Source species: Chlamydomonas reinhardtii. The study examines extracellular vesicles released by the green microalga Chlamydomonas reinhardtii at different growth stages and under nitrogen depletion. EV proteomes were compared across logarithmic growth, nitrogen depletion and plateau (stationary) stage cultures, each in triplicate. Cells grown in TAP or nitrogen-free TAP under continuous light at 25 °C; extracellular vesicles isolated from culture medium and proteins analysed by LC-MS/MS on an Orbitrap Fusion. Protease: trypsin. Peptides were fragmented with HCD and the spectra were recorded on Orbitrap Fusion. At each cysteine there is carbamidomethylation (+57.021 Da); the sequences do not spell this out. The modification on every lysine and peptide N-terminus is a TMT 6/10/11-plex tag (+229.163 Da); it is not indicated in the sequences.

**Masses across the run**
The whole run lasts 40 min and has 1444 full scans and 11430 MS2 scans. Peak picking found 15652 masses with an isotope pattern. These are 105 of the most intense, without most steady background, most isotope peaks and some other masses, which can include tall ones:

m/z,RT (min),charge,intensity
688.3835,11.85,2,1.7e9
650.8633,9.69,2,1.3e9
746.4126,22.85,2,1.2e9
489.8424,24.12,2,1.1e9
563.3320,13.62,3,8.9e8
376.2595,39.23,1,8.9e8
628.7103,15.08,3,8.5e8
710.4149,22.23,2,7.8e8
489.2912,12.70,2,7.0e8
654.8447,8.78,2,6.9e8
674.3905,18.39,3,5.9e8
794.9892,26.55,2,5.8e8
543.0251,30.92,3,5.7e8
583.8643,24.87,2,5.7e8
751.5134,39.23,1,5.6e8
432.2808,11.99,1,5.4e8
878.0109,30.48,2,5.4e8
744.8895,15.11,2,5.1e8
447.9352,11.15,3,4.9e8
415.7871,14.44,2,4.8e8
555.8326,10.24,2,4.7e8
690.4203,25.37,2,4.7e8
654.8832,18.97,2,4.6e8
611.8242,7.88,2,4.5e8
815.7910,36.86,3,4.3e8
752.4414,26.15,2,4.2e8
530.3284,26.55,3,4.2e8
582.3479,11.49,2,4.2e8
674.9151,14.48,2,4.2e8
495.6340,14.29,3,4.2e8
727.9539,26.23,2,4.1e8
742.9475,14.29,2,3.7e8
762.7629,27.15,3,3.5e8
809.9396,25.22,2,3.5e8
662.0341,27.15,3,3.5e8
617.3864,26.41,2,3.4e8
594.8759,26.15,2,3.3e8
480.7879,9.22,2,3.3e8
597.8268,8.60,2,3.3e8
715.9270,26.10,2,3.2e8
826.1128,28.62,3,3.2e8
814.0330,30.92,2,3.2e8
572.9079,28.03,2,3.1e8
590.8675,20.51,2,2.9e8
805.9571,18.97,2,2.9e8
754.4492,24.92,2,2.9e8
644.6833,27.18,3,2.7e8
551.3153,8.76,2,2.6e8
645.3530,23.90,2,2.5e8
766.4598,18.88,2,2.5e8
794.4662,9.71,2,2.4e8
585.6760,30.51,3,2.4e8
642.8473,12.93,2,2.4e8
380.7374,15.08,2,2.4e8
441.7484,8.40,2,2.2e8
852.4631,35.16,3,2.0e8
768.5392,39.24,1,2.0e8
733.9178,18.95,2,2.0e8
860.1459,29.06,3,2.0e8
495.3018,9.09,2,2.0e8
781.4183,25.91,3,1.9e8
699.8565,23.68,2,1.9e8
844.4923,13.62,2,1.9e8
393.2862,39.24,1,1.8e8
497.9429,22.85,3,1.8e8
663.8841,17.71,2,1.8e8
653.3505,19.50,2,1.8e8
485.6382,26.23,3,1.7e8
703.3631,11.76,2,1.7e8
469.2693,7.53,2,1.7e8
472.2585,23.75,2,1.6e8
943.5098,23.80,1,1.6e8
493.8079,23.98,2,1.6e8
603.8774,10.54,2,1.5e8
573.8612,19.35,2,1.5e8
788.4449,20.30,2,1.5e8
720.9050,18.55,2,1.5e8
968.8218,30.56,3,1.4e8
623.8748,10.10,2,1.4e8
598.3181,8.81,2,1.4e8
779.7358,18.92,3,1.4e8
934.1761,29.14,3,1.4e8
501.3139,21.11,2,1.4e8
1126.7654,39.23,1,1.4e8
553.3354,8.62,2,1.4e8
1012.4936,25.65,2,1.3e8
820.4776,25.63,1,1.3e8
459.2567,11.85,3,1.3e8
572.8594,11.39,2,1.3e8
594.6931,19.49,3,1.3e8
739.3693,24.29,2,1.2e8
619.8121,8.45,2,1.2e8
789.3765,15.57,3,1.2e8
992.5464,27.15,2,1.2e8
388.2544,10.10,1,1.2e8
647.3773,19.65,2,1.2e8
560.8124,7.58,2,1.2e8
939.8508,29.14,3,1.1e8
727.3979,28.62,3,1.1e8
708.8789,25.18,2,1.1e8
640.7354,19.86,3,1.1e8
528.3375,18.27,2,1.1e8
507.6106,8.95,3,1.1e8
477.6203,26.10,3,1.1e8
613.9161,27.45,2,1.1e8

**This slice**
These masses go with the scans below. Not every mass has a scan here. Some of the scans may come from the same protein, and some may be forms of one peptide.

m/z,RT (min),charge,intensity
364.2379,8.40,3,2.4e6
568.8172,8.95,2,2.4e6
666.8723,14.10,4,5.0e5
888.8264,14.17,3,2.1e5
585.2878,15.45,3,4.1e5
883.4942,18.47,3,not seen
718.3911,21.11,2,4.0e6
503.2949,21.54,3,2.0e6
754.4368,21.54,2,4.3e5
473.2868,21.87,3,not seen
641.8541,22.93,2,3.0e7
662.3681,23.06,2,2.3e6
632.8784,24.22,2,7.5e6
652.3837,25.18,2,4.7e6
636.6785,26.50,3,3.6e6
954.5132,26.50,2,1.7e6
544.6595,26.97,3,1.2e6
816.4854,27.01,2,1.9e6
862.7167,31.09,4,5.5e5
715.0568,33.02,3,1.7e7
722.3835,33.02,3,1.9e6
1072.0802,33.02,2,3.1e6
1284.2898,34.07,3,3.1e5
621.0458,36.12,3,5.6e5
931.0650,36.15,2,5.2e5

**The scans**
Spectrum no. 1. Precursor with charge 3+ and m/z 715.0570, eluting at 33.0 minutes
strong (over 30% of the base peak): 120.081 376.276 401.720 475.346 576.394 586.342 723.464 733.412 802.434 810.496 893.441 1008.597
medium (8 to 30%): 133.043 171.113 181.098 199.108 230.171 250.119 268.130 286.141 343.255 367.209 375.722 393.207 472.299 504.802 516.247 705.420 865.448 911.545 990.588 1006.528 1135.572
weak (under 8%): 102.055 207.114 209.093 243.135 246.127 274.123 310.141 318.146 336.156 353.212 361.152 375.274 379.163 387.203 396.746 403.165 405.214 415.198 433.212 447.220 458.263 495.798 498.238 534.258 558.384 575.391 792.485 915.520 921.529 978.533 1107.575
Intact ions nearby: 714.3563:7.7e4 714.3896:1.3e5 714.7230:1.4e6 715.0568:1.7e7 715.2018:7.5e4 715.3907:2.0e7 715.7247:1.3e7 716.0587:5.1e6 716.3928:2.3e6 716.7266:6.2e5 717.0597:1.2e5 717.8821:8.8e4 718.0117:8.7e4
Likeliest peptide: LENFCIEPTSFTVK [0.99]
From: Oxygen-evolving enhancer protein 1, chloroplastic (PSBO, P12853)
Fragment assignments: immonium E (102.055) | immonium F (120.081) | immonium C(cam) (133.043) | int(PT-CO) (171.113) | int(PT-H2O) (181.098) | int(PT) (199.108) | tag ion (230.171) | int(IE) (243.135) | int(CI-CO) (246.127) | int(PTS-H2O) (268.130) | int(CI) (274.123) | int(PTS) (286.141) | int(TSF-H2O) (318.146) | int(TSF) (336.156) | b1 (343.255) | y1 (376.276) | y5-H2O++ (396.746) | int(CIE) (403.165) | int(PTSF) (433.212) | b2 (472.299) | y2 (475.346) | y7-H2O++ (495.798) | y7++ (504.802) | int(PTSFT) (534.258) | y3-H2O (558.384) | y3 (576.394) | b3 (586.342) | a4 (705.420) | y4 (723.464) | b4 (733.412) | y5-H2O (792.485) | y5 (810.496) | a5 (865.448) | b5 (893.441) | y6 (911.545) | a6 (978.533) | y7-H2O (990.588) | b6 (1006.528) | y7 (1008.597) | a7 (1107.575) | b7 (1135.572)

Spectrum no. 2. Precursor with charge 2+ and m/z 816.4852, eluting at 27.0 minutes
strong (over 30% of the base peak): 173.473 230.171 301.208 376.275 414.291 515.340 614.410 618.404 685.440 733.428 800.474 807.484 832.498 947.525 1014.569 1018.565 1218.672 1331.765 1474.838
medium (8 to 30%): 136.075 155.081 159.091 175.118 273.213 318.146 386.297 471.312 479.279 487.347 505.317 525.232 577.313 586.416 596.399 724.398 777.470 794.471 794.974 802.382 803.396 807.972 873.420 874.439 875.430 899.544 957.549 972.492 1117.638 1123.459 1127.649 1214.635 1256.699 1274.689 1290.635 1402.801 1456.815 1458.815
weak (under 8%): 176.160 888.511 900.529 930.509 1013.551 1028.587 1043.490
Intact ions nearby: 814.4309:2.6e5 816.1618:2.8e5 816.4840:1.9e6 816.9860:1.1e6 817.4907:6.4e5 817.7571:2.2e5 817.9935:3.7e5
Likeliest peptide: ALTVADVDLEK [0.99]
From: Glucose-6-phosphate 1-epimerase (CHLRE_05g234651v5, A0A2K3DSM7)
Fragment assignments: tag ion (230.171) | a1 (273.213) | b1 (301.208) | y1 (376.275) | a2 (386.297) | b2 (414.291) | a3 (487.347) | y2 (505.317) | b3 (515.340) | a4 (586.416) | b4-H2O (596.399) | b4 (614.410) | y3 (618.404) | b5 (685.440) | y4 (733.428) | b6 (800.474) | prec-H2O++ (807.484) | prec-NH3++ (807.972) | y5 (832.498) | b7 (899.544) | y6-NH3 (930.509) | y6 (947.525) | b8 (1014.569) | y7 (1018.565) | y8 (1117.638) | b9 (1127.649) | y9 (1218.672) | b10 (1256.699) | y10 (1331.765)

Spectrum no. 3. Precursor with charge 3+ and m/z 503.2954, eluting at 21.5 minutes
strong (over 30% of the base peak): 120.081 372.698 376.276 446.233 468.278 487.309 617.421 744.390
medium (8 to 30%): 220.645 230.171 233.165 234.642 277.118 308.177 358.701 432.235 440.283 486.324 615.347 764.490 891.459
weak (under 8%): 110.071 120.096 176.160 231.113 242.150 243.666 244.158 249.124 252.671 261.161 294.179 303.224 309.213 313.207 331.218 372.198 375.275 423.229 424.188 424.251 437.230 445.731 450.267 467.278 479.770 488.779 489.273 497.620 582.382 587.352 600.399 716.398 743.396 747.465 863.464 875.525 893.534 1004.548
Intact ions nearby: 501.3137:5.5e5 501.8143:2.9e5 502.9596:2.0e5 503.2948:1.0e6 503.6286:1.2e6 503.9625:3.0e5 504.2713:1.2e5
Likeliest peptide: THFEFIQK [0.99]
From: Glucose-6-phosphate 1-epimerase (CHLRE_05g234651v5, A0A2K3DSM7)
Fragment assignments: immonium H (110.071) | immonium F (120.081) | tag ion (230.171) | int(FI-CO) (233.165) | b2++ (234.642) | int(IQ) (242.150) | y2-NH3++ (244.158) | int(FE-CO) (249.124) | y2++ (252.671) | int(FI) (261.161) | int(FE) (277.118) | a1 (303.224) | b3++ (308.177) | y3++ (309.213) | b1 (331.218) | b4++ (372.698) | y1 (376.276) | int(FEF) (424.188) | b5-H2O++ (437.230) | a2 (440.283) | b5++ (446.233) | b2-H2O (450.267) | b2 (468.278) | y2-H2O (486.324) | y2-NH3 (487.309) | prec-NH3+++ (497.620) | a3 (587.352) | y3-NH3 (600.399) | b3 (615.347) | y3 (617.421) | a4 (716.398) | b4 (744.390) | y4-NH3 (747.465) | y4 (764.490) | a5 (863.464) | y5-H2O (875.525) | b5 (891.459) | y5 (893.534) | b6 (1004.548)

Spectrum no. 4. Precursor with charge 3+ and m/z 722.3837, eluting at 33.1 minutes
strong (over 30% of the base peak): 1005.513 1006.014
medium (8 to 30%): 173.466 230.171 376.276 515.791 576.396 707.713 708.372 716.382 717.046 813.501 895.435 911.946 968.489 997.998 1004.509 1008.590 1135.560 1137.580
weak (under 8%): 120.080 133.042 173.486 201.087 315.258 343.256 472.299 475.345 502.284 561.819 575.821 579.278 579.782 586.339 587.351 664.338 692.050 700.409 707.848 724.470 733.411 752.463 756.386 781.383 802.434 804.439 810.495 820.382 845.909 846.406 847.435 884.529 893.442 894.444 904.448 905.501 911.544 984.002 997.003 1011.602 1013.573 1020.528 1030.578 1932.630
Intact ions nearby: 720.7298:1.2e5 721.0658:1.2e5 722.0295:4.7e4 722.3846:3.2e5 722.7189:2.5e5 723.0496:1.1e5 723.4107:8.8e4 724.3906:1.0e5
Likeliest peptide: no reliable match

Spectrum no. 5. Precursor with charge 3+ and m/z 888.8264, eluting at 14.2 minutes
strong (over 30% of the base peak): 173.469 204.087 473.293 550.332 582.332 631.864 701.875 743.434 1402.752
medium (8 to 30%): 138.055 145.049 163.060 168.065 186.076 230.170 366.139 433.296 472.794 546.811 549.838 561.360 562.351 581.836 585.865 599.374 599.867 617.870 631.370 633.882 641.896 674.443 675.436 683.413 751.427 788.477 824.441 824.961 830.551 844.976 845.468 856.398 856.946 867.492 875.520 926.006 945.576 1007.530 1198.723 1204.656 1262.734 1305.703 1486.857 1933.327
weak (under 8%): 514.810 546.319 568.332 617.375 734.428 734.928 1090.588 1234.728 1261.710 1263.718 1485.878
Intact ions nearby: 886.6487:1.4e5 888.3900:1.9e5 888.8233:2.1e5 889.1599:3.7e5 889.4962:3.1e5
Likeliest peptide: KSGVN(+0.98)M(+15.99)AVPTGGSQSNIQGK [0.99]
From: Uncharacterized protein (CHLRE_02g077850v5, A0A2K3E0A7)
Fragment assignments: tag ion (230.170) | y2 (433.296) | b5++ (473.293) | b6++ (546.811) | y3 (561.360) | b7++ (582.332) | b8++ (631.864) | y4 (674.443) | y12++ (701.875) | y13++ (751.427) | y5 (788.477) | b4 (830.551) | prec-CH4SO+++ (867.492) | y6 (875.520) | b5 (945.576) | y8 (1090.588) | b8-CH4SO (1198.723) | y10 (1204.656) | a8 (1234.728) | b8 (1262.734) | y11 (1305.703) | y12 (1402.752)

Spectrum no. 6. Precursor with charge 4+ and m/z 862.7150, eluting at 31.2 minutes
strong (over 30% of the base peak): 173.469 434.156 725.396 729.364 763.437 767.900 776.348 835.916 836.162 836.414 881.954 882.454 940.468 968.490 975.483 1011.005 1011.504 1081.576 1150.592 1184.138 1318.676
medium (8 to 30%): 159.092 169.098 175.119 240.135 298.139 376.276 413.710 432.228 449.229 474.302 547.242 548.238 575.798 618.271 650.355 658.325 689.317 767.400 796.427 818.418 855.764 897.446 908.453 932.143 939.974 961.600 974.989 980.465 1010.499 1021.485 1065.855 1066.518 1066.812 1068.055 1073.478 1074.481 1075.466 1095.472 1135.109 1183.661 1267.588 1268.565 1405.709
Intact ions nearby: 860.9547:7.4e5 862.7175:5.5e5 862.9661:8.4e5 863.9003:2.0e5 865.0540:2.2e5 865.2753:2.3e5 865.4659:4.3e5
Likeliest peptide: SDPEAPAALPPPSVTAIVVSPAPEQAPGEAPVR via the M+1 peak [0.90]
From: Calx-beta domain-containing protein (CHLRE_11g479600v5, A0A2K3D8M1)
Fragment assignments: y1 (175.119) | int(APA) (240.135) | int(PEA) (298.139) | b2 (432.228) | y11++ (575.798) | b4 (658.325) | y7 (725.396) | b5 (729.364) | y8 (796.427) | b7 (897.446) | b8 (968.490) | b9 (1081.576) | y23++ (1135.109) | y11 (1150.592) | y13 (1318.676) | y14 (1405.709)

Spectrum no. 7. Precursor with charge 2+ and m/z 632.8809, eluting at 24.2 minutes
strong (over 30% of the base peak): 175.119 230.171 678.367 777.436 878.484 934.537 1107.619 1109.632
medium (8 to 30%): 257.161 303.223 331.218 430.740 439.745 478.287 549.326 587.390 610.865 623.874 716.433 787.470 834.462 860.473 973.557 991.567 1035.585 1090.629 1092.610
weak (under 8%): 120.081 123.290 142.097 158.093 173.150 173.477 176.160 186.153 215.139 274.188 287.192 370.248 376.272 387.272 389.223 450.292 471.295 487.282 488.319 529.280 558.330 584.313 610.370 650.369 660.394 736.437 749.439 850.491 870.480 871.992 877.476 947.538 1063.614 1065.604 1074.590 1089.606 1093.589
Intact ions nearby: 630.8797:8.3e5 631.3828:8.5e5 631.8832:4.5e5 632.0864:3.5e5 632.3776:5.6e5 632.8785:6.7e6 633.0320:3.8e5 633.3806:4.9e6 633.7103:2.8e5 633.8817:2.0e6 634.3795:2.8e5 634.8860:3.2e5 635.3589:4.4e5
Likeliest peptide: TFAEVTLVR [0.90]
From: Calx-beta domain-containing protein (CHLRE_11g479600v5, A0A2K3D8M1)
Fragment assignments: immonium F (120.081) | y1-NH3 (158.093) | y1 (175.119) | int(TL) (215.139) | tag ion (230.171) | y2-NH3 (257.161) | y2 (274.188) | a1 (303.223) | b1 (331.218) | y3-NH3 (370.248) | y3 (387.272) | a2 (450.292) | y4-NH3 (471.295) | b2 (478.287) | y4 (488.319) | b3 (549.326) | y5 (587.390) | prec-H2O++ (623.874) | a4 (650.369) | b4 (678.367) | y6 (716.433) | a5 (749.439) | b5 (777.436) | y7 (787.470) | a6 (850.491) | b6-H2O (860.473) | b6 (878.484) | y8 (934.537) | b7-H2O (973.557) | b7 (991.567) | b8 (1090.629)

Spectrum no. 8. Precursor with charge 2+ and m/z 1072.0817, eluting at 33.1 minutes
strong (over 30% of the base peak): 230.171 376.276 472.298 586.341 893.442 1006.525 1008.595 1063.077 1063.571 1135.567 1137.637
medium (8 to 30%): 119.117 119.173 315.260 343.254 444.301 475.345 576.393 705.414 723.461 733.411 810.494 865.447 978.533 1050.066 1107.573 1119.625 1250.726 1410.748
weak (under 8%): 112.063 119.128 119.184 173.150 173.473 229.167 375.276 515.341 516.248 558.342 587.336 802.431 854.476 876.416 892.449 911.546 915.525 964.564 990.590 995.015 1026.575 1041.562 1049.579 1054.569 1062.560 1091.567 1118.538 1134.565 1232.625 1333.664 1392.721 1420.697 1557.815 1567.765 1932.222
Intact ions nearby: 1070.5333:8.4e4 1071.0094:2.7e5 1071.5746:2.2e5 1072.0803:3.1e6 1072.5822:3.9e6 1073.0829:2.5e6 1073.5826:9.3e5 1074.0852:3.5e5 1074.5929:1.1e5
The same neutral mass as scan 1, in a different charge state and at about the same time. The peaks in common include scan 1's b7, y1, y2, y3, y4, y5, y6 and y7.
Likeliest peptide: LENFCIEPTSFTVK [0.99]
From: Oxygen-evolving enhancer protein 1, chloroplastic (PSBO, P12853)
Fragment assignments: tag ion (230.171) | a1 (315.260) | b1 (343.254) | y1 (376.276) | a2 (444.301) | b2 (472.298) | y2 (475.345) | a3 (558.342) | y3 (576.393) | b3 (586.341) | a4 (705.414) | y4 (723.461) | b4 (733.411) | y5 (810.494) | a5 (865.447) | b5-NH3 (876.416) | y13-NH3++ (892.449) | b5 (893.442) | y6 (911.546) | a6 (978.533) | y7-H2O (990.590) | b6 (1006.525) | y7 (1008.595) | prec-H2O++ (1063.077) | prec-NH3++ (1063.571) | a7 (1107.573) | b7-NH3 (1118.538) | y8-H2O (1119.625) | b7 (1135.567) | y8 (1137.637) | b8 (1232.625) | y9 (1250.726) | b9 (1333.664) | y10 (1410.748) | b10 (1420.697) | y11 (1557.815) | b11 (1567.765)

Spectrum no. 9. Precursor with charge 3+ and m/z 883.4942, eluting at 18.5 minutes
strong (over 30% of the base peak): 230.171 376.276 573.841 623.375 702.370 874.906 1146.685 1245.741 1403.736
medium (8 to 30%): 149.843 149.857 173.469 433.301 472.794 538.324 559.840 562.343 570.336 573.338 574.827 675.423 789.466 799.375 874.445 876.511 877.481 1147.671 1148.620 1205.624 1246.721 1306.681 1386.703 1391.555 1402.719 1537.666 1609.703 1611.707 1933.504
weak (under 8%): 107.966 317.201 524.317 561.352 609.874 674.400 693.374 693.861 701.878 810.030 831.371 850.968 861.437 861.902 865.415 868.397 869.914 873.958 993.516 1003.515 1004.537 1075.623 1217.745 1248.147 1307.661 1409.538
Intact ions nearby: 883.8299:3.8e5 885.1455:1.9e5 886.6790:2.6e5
Likeliest peptide: KSGVNMAVPTGGSQSNIQ(+0.98)GK [0.98]
From: Uncharacterized protein (CHLRE_02g077850v5, A0A2K3E0A7)
Fragment assignments: tag ion (230.171) | y1 (376.276) | y2 (433.301) | b5++ (472.794) | b6++ (538.324) | y3 (562.343) | b7++ (573.841) | b8++ (623.375) | y4 (675.423) | y12-H2O++ (693.374) | y12-NH3++ (693.861) | y12++ (702.370) | y5 (789.466) | y6 (876.511) | prec-H2O+++ (877.481) | b6 (1075.623) | b7 (1146.685) | y9 (1148.620) | y10 (1205.624) | a8 (1217.745) | b8 (1245.741) | y11 (1306.681) | y12-NH3 (1386.703) | y12 (1403.736)

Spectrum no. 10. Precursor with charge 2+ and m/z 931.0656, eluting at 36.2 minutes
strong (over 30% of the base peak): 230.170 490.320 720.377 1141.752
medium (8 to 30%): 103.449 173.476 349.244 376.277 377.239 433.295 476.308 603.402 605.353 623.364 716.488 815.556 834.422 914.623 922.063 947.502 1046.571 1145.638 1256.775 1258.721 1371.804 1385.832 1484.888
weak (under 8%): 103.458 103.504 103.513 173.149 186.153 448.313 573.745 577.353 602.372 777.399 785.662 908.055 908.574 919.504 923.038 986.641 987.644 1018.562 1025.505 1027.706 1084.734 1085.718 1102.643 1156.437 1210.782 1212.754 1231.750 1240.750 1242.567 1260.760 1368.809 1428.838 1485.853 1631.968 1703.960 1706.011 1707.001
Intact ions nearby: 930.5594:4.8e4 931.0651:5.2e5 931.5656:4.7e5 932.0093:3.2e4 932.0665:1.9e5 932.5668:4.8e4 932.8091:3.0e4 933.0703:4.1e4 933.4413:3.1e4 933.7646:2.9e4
Likeliest peptide: FVEN(+0.98)GGLVVLLGGK [0.99]
From: Uncharacterized protein (CHLRE_02g077850v5, A0A2K3E0A7)
Fragment assignments: tag ion (230.170) | a1 (349.244) | y1 (376.277) | b1 (377.239) | y2 (433.295) | a2 (448.313) | b2 (476.308) | y3 (490.320) | a3 (577.353) | y4 (603.402) | b3 (605.353) | y5 (716.488) | b4 (720.377) | b5 (777.399) | y6 (815.556) | b6 (834.422) | y7 (914.623) | a7 (919.504) | prec-H2O++ (922.063) | b7 (947.502) | y8 (1027.706) | b8 (1046.571) | y9 (1084.734) | y10 (1141.752) | b9 (1145.638) | y11 (1256.775) | b10 (1258.721) | y12-NH3 (1368.809) | b11 (1371.804) | y12 (1385.832) | b12 (1428.838) | y13 (1484.888) | b13 (1485.853)

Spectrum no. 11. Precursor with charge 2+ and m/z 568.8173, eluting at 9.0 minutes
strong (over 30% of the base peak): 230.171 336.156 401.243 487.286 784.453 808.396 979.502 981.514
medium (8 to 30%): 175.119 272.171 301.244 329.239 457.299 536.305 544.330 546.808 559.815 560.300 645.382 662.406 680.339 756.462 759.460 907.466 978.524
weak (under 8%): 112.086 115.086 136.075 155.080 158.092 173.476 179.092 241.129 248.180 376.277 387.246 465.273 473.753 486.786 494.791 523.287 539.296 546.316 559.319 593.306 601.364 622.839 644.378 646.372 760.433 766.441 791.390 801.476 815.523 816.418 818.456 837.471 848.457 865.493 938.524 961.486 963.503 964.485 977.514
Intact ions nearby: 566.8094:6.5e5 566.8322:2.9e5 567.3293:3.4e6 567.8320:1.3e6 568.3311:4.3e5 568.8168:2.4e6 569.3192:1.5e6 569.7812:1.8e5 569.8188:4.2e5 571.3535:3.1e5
Likeliest peptide: VQSTRPGY [0.95]
From: Putative ammonium transporter (Amt1;7b, Q6QBS6)
Fragment assignments: immonium R-NH3 (112.086) | immonium Y (136.075) | tag ion (230.171) | a1 (301.244) | b1 (329.239) | y3 (336.156) | b5++ (401.243) | b2 (457.299) | b3 (544.330) | prec-H2O++ (559.815) | prec-NH3++ (560.300) | y5 (593.306) | b4 (645.382) | y6 (680.339) | b5-NH3 (784.453) | b5 (801.476) | y7 (808.396) | b7-NH3 (938.524)

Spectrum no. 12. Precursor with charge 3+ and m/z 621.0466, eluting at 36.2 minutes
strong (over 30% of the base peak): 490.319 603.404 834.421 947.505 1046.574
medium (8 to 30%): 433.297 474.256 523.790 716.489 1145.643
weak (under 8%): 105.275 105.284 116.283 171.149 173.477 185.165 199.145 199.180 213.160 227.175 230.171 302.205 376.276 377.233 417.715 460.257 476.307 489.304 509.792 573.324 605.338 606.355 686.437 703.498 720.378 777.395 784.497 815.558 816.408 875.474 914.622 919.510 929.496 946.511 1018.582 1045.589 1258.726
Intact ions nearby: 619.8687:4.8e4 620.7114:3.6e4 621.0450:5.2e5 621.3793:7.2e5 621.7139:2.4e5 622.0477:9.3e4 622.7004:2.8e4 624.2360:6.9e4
Same neutral mass as scan 10, at another charge and at about the same time. The peaks in common include that scan's b10, y1, y2, y3, y4, y5, y6 and y7.
Likeliest peptide: FVEN(+0.98)GGLVVLLGGK [0.98]
From: Uncharacterized protein (CHLRE_02g077850v5, A0A2K3E0A7)
Fragment assignments: int(VV-CO) (171.149) | int(LV-CO) (185.165) | int(VV) (199.145) | int(LL-CO) (199.180) | int(LV) (213.160) | int(LL) (227.175) | tag ion (230.171) | y4++ (302.205) | y1 (376.276) | y2 (433.297) | b2 (476.307) | y3 (490.319) | y4 (603.404) | y5 (716.489) | b4 (720.378) | b5 (777.395) | y6 (815.558) | b6-H2O (816.408) | b6 (834.421) | y7 (914.622) | a7 (919.510) | b7-H2O (929.496) | b7 (947.505) | a8 (1018.582) | b8 (1046.574) | b9 (1145.643) | b10 (1258.726)

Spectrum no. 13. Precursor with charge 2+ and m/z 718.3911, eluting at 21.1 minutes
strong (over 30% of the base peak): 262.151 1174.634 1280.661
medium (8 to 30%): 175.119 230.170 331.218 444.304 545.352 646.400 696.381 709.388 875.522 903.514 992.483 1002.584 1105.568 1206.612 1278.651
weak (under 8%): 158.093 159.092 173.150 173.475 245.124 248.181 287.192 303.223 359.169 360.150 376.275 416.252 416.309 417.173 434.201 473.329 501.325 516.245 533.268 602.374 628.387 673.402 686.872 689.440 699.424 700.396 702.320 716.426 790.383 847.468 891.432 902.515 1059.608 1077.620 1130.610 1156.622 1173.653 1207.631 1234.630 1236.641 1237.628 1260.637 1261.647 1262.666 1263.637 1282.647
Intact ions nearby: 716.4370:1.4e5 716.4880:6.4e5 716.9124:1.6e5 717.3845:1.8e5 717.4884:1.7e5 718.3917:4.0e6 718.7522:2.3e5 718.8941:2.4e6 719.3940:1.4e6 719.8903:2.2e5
Likeliest peptide: TLTTAWVGDSR [0.99]
From: PPM-type phosphatase domain-containing protein (CHLRE_01g030200v5, A8HQG8)
Fragment assignments: y1-NH3 (158.093) | immonium W (159.092) | y1 (175.119) | tag ion (230.170) | y2-NH3 (245.124) | y2 (262.151) | a1 (303.223) | b1 (331.218) | y3-H2O (359.169) | y3-NH3 (360.150) | a2 (416.309) | y4-NH3 (417.173) | y4 (434.201) | b2 (444.304) | y5-NH3 (516.245) | y5 (533.268) | b3 (545.352) | b4-H2O (628.387) | b4 (646.400) | b5-H2O (699.424) | y6-NH3 (702.320) | prec-H2O++ (709.388) | y7 (790.383) | a6 (875.522) | y8 (891.432) | b6 (903.514) | y9 (992.483) | b7 (1002.584) | b8 (1059.608) | y10 (1105.568) | b9-H2O (1156.622) | b9 (1174.634)

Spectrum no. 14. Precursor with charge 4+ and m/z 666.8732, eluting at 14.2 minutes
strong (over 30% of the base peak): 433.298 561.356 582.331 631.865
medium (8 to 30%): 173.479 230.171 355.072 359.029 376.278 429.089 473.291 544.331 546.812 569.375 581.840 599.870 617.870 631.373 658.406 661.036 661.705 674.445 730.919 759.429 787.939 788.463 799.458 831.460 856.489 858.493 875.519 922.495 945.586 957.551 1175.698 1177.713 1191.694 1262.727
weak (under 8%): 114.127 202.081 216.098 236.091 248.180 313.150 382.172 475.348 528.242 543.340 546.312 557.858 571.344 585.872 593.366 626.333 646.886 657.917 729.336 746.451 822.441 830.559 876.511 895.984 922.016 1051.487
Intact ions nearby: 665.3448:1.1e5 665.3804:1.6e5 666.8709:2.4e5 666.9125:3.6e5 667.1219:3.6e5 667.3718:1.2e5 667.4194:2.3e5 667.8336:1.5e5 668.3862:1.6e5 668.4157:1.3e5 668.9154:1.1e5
The same neutral mass as scan 5, at another charge and at about the same time. The peaks in common include that scan's b6++, b7++, b8, b8++, y2, y3, y4 and y6.
Likeliest peptide: KSGVN(+0.98)M(+15.99)AVPTGGSQSNIQGK [0.98]
From: Uncharacterized protein (CHLRE_02g077850v5, A0A2K3E0A7)
Fragment assignments: int(SQ) (216.098) | tag ion (230.171) | int(PTGG) (313.150) | y1 (376.278) | y2 (433.298) | b5++ (473.291) | int(PTGGSQ) (528.242) | y3-NH3 (544.331) | b6++ (546.812) | y3 (561.356) | b7++ (582.331) | b8++ (631.865) | y4 (674.445) | b10++ (730.919) | b11++ (759.429) | b12++ (787.939) | b13-H2O++ (822.441) | b4 (830.559) | b13++ (831.460) | y6-NH3 (858.493) | y6 (875.519) | b5 (945.586) | b8 (1262.727)

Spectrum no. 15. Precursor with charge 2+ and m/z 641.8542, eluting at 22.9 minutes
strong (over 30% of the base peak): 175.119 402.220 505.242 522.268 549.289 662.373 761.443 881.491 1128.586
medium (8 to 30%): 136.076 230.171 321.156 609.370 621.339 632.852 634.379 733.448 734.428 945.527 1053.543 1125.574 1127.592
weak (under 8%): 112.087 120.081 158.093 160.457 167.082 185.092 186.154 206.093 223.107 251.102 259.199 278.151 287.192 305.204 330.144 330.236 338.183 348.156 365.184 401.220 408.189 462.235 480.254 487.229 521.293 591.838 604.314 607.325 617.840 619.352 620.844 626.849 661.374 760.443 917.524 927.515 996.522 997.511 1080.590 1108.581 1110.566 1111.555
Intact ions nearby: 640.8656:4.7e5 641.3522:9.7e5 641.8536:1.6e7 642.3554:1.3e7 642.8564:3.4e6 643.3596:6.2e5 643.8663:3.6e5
Likeliest peptide: GDFLVPSYR [0.99]
From: Oxygen-evolving enhancer protein 1, chloroplastic (PSBO, P12853)
Fragment assignments: immonium R-NH3 (112.087) | immonium F (120.081) | immonium Y (136.076) | y1-NH3 (158.093) | int(PS-H2O) (167.082) | y1 (175.119) | int(PS) (185.092) | int(SY-CO) (223.107) | tag ion (230.171) | int(SY) (251.102) | a1 (259.199) | b1 (287.192) | y2-NH3 (321.156) | int(PSY-H2O) (330.144) | y2 (338.183) | int(PSY) (348.156) | b2 (402.220) | y3-NH3 (408.189) | y4-NH3 (505.242) | a3 (521.293) | y4 (522.268) | b3 (549.289) | y5-NH3 (604.314) | y5 (621.339) | prec-H2O++ (632.852) | a4 (634.379) | b4 (662.373) | a5 (733.448) | y6 (734.428) | b5 (761.443) | y7 (881.491) | b7-H2O (927.515) | b7 (945.527) | y8 (996.522) | a8 (1080.590) | b8 (1108.581)

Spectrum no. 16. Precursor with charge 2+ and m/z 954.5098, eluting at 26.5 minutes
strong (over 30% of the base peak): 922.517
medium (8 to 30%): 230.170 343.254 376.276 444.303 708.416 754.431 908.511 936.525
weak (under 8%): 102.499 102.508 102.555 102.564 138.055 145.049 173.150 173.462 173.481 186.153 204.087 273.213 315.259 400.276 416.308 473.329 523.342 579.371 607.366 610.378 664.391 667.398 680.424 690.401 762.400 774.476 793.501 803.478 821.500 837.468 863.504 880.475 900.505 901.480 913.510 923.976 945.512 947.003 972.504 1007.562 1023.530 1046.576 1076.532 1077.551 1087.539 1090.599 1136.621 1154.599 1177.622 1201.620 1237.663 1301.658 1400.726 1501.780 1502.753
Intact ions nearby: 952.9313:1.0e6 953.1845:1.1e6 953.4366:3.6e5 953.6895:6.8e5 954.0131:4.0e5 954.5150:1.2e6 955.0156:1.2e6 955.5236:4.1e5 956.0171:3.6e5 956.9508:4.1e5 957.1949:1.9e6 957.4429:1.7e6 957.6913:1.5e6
Likeliest peptide: LTYTLDAM(+15.99)SGSFK [0.99]
From: Oxygen-evolving enhancer protein 1, chloroplastic (PSBO, P12853)
Fragment assignments: tag ion (230.170) | a1 (315.259) | b1 (343.254) | y1 (376.276) | a2 (416.308) | b2 (444.303) | y2 (523.342) | a3 (579.371) | b3 (607.366) | y3 (610.378) | y4 (667.398) | a4 (680.424) | b4-H2O (690.401) | b4 (708.416) | y5 (754.431) | a5 (793.501) | b5 (821.500) | y6-CH4SO (837.468) | y7-CH4SO (908.511) | prec-CH4SO++ (922.517) | b6 (936.525) | prec-H2O++ (945.512) | y7 (972.504) | b7 (1007.562) | y8-CH4SO (1023.530) | y8 (1087.539) | b8-CH4SO (1090.599) | y9-CH4SO (1136.621) | b8 (1154.599) | y10-CH4SO (1237.663) | y10 (1301.658) | y11-CH4SO (1400.726) | y12-CH4SO (1501.780)

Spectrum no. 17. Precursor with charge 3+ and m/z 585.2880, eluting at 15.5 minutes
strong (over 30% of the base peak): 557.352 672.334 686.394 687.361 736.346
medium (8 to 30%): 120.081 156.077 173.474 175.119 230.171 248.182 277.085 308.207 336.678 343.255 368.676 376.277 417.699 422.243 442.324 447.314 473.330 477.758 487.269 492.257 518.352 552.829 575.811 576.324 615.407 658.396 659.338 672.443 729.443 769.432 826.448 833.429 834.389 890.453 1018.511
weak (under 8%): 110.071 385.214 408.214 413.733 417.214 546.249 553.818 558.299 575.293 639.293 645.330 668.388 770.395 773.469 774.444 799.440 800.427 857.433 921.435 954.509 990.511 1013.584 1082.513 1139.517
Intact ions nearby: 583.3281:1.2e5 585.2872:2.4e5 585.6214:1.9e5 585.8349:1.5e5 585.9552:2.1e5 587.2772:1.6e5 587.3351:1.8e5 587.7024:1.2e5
Likeliest peptide: LVDEM(+15.99)GQPM(+15.99)GPYR [0.99]
From: PPM-type phosphatase domain-containing protein (CHLRE_01g030200v5, A8HQG8)
Fragment assignments: y1 (175.119) | tag ion (230.171) | y6-CH4SO++ (336.678) | b1 (343.255) | y6++ (368.676) | b2 (442.324) | y4 (492.257) | b3 (557.352) | y5-CH4SO (575.293) | y5 (639.293) | a4 (658.396) | b4-H2O (668.388) | b4 (686.394) | y6 (736.346) | b5-CH4SO (769.432) | b6-CH4SO (826.448) | b5 (833.429) | y8-CH4SO (857.433) | b6 (890.453) | y8 (921.435) | b7-CH4SO (954.509) | a7 (990.511) | b7 (1018.511)

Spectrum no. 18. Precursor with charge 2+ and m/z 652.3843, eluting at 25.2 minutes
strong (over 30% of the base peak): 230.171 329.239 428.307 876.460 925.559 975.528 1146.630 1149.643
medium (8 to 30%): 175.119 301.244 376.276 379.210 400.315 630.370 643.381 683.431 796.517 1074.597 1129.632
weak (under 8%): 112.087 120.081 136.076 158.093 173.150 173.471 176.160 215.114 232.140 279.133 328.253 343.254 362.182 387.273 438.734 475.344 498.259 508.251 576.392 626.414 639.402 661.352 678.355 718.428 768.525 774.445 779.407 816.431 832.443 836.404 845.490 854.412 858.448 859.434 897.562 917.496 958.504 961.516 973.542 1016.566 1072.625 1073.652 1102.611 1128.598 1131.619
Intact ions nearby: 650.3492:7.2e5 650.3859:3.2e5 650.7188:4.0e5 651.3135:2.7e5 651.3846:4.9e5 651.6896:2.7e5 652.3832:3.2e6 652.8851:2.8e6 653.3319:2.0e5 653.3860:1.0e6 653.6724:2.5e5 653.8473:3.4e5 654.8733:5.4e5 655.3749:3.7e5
Likeliest peptide: VVPTGLEFGR [0.99]
From: SAM-dependent MTase RsmB/NOP-type domain-containing protein (CHLRE_06g273413v5, A0A2K3DNJ8)
Fragment assignments: immonium R-NH3 (112.087) | immonium F (120.081) | y1-NH3 (158.093) | y1 (175.119) | y2-NH3 (215.114) | tag ion (230.171) | y2 (232.140) | a1 (301.244) | b1 (329.239) | y3-NH3 (362.182) | y3 (379.210) | a2 (400.315) | b2 (428.307) | y8++ (438.734) | int(PTGLE) (498.259) | y4 (508.251) | b4 (626.414) | prec-H2O++ (643.381) | y6 (678.355) | b5 (683.431) | a6 (768.525) | y7 (779.407) | b6 (796.517) | y8-H2O (858.448) | y8-NH3 (859.434) | y8 (876.460) | a7 (897.562) | b7 (925.559) | y9-NH3 (958.504) | y9 (975.528) | b8 (1072.625)

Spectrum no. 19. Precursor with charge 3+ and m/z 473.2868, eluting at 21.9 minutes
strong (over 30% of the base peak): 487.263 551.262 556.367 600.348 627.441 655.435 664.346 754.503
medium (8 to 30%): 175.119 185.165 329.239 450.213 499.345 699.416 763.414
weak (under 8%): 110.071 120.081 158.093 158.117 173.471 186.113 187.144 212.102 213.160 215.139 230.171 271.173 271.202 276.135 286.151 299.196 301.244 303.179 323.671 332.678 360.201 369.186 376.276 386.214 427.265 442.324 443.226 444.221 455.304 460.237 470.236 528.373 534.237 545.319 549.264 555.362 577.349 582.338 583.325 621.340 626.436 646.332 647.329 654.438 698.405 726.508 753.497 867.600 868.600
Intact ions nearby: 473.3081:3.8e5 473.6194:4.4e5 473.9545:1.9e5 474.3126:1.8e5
Likeliest peptide: VIGGVVITM(+15.99)QR [0.99]
From: Uncharacterized protein (CHLRE_02g077850v5, A0A2K3E0A7)
Fragment assignments: y1-NH3 (158.093) | y1 (175.119) | int(VI-CO) (185.165) | int(IT-CO) (187.144) | int(VI) (213.160) | int(IT) (215.139) | tag ion (230.171) | y4++ (276.135) | y2-NH3 (286.151) | a1 (301.244) | y2 (303.179) | y5-H2O++ (323.671) | b1 (329.239) | y5++ (332.678) | y3-CH4SO (386.214) | b2 (442.324) | y3 (450.213) | y4-CH4SO (487.263) | b3 (499.345) | a4 (528.373) | y4-NH3 (534.237) | y4 (551.262) | b4 (556.367) | y5-CH4SO (600.348) | a5 (627.441) | y5-H2O (646.332) | b5 (655.435) | y5 (664.346) | y6-CH4SO (699.416) | a6 (726.508) | b6 (754.503) | y6 (763.414)

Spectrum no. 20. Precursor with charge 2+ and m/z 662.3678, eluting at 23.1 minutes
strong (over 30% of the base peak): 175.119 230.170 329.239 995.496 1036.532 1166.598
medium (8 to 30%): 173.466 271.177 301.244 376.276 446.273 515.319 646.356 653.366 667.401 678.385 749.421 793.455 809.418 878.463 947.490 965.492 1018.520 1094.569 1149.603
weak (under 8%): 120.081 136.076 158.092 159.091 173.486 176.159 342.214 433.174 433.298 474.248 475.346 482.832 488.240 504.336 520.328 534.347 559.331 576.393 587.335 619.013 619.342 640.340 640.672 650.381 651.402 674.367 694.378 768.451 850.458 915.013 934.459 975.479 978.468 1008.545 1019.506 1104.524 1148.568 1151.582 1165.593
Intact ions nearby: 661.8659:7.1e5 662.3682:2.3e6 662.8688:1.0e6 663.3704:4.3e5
Likeliest peptide: VWYAESAIR [0.99]
From: Glucose-6-phosphate 1-epimerase (CHLRE_05g234651v5, A0A2K3DSM7)
Fragment assignments: immonium Y (136.076) | y1-NH3 (158.092) | immonium W (159.091) | y1 (175.119) | tag ion (230.170) | y2-NH3 (271.177) | a1 (301.244) | b1 (329.239) | y3-NH3 (342.214) | y4 (446.273) | b2 (515.319) | y6 (646.356) | a3 (650.381) | prec-H2O++ (653.366) | b3 (678.385) | b4 (749.421) | y7 (809.418) | b5 (878.463) | b6-H2O (947.490) | b6 (965.492) | y8-NH3 (978.468) | y8 (995.496) | b7-H2O (1018.520) | b7 (1036.532)

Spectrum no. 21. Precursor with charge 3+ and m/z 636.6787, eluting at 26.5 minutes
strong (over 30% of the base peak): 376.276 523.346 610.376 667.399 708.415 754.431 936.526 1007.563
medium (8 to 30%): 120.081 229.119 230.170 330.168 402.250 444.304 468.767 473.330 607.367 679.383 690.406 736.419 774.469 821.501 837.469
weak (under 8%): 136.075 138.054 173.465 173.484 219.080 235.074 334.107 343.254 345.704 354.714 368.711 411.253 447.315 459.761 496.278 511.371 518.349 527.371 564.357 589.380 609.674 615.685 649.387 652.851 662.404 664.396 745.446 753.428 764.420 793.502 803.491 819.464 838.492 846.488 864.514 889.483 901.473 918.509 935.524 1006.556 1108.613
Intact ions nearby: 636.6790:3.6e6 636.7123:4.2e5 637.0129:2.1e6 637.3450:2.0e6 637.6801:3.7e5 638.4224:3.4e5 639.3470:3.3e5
The same neutral mass as scan 16, in a different charge state and at about the same time. Recurring here: scan 16's b5, b6, b7, y1, y2, y3, y4 and y5.
Likeliest peptide: LTYTLDAM(+15.99)SGSFK [0.99]
From: Oxygen-evolving enhancer protein 1, chloroplastic (PSBO, P12853)
Fragment assignments: immonium F (120.081) | immonium Y (136.075) | int(AM(+15.99)) (219.080) | int(LD) (229.119) | tag ion (230.170) | int(M(+15.99)S) (235.074) | int(TLD) (330.168) | int(DAM(+15.99)) (334.107) | b1 (343.254) | y5-H2O++ (368.711) | y1 (376.276) | b2 (444.304) | y2 (523.346) | b3 (607.367) | y3 (610.376) | y4-H2O (649.387) | y4 (667.399) | b4-H2O (690.406) | b4 (708.415) | y5-H2O (736.419) | y5 (754.431) | a5 (793.502) | b5-H2O (803.491) | b5 (821.501) | y6-CH4SO (837.469) | y6 (901.473) | b6-H2O (918.509) | b6 (936.526) | b7 (1007.563)

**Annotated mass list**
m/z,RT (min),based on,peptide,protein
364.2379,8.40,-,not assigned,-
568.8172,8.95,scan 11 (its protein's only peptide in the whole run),VQSTRPGY,Amt1;7b (rests on one peptide)
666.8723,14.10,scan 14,KSGVN(+0.98)M(+15.99)AVPTGGSQSNIQGK,Uncharacterized protein (A0A2K3E0A7)
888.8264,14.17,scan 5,KSGVN(+0.98)M(+15.99)AVPTGGSQSNIQGK,Uncharacterized protein (A0A2K3E0A7)
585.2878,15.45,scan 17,LVDEM(+15.99)GQPM(+15.99)GPYR,PPM-type phosphatase domain-containing protein (A8HQG8)
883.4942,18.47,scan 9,KSGVNMAVPTGGSQSNIQ(+0.98)GK,Uncharacterized protein (A0A2K3E0A7)
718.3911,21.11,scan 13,TLTTAWVGDSR,PPM-type phosphatase domain-containing protein (A8HQG8)
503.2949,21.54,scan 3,THFEFIQK,Glucose-6-phosphate 1-epimerase (A0A2K3DSM7)
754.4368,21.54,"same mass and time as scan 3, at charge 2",THFEFIQK,Glucose-6-phosphate 1-epimerase (A0A2K3DSM7)
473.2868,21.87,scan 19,VIGGVVITM(+15.99)QR,Uncharacterized protein (A0A2K3E0A7)
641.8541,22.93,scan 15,GDFLVPSYR,PSBO
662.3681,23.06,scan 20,VWYAESAIR,Glucose-6-phosphate 1-epimerase (A0A2K3DSM7)
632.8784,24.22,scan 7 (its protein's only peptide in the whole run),TFAEVTLVR,Calx-beta domain-containing protein (A0A2K3D8M1) (rests on one peptide)
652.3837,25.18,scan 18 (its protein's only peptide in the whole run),VVPTGLEFGR,SAM-dependent MTase RsmB/NOP-type domain-containing protein (A0A2K3DNJ8) (rests on one peptide)
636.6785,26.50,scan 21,LTYTLDAM(+15.99)SGSFK,PSBO
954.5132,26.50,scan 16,LTYTLDAM(+15.99)SGSFK,PSBO
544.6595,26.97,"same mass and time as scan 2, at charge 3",ALTVADVDLEK,Glucose-6-phosphate 1-epimerase (A0A2K3DSM7)
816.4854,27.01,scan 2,ALTVADVDLEK,Glucose-6-phosphate 1-epimerase (A0A2K3DSM7)
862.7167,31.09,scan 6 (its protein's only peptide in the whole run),SDPEAPAALPPPSVTAIVVSPAPEQAPGEAPVR via the M+1 peak,Calx-beta domain-containing protein (A0A2K3D8M1) (rests on one peptide)
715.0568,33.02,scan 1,LENFCIEPTSFTVK,PSBO
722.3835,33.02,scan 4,not assigned,-
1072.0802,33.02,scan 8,LENFCIEPTSFTVK,PSBO
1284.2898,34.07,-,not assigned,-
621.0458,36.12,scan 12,FVEN(+0.98)GGLVVLLGGK,Uncharacterized protein (A0A2K3E0A7)
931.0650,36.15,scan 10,FVEN(+0.98)GGLVVLLGGK,Uncharacterized protein (A0A2K3E0A7)

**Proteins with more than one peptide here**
- Scans 1, 8, 15, 16 and 21: 3 peptides of Oxygen-evolving enhancer protein 1, chloroplastic (PSBO, P12853). These scans cover residues 94-107, 128-140 and 190-198 of its 291 residues.
- Scans 2, 3 and 20: 3 peptides of Glucose-6-phosphate 1-epimerase (CHLRE_05g234651v5, A0A2K3DSM7). These scans cover residues 87-97, 540-547 and 589-597 of its 648 residues.
- Scans 5, 9, 10, 12, 14 and 19: 3 peptides of Uncharacterized protein (CHLRE_02g077850v5, A0A2K3E0A7). These scans cover residues 87-100, 711-730 and 735-745 of its 783 residues.
- Scans 6 and 7: 2 peptides of Calx-beta domain-containing protein (CHLRE_11g479600v5, A0A2K3D8M1). These scans cover residues 205-237 and 433-441 of its 796 residues.
- Scans 13 and 17: 2 peptides of PPM-type phosphatase domain-containing protein (CHLRE_01g030200v5, A8HQG8). These scans cover residues 254-264 and 305-317 of its 424 residues.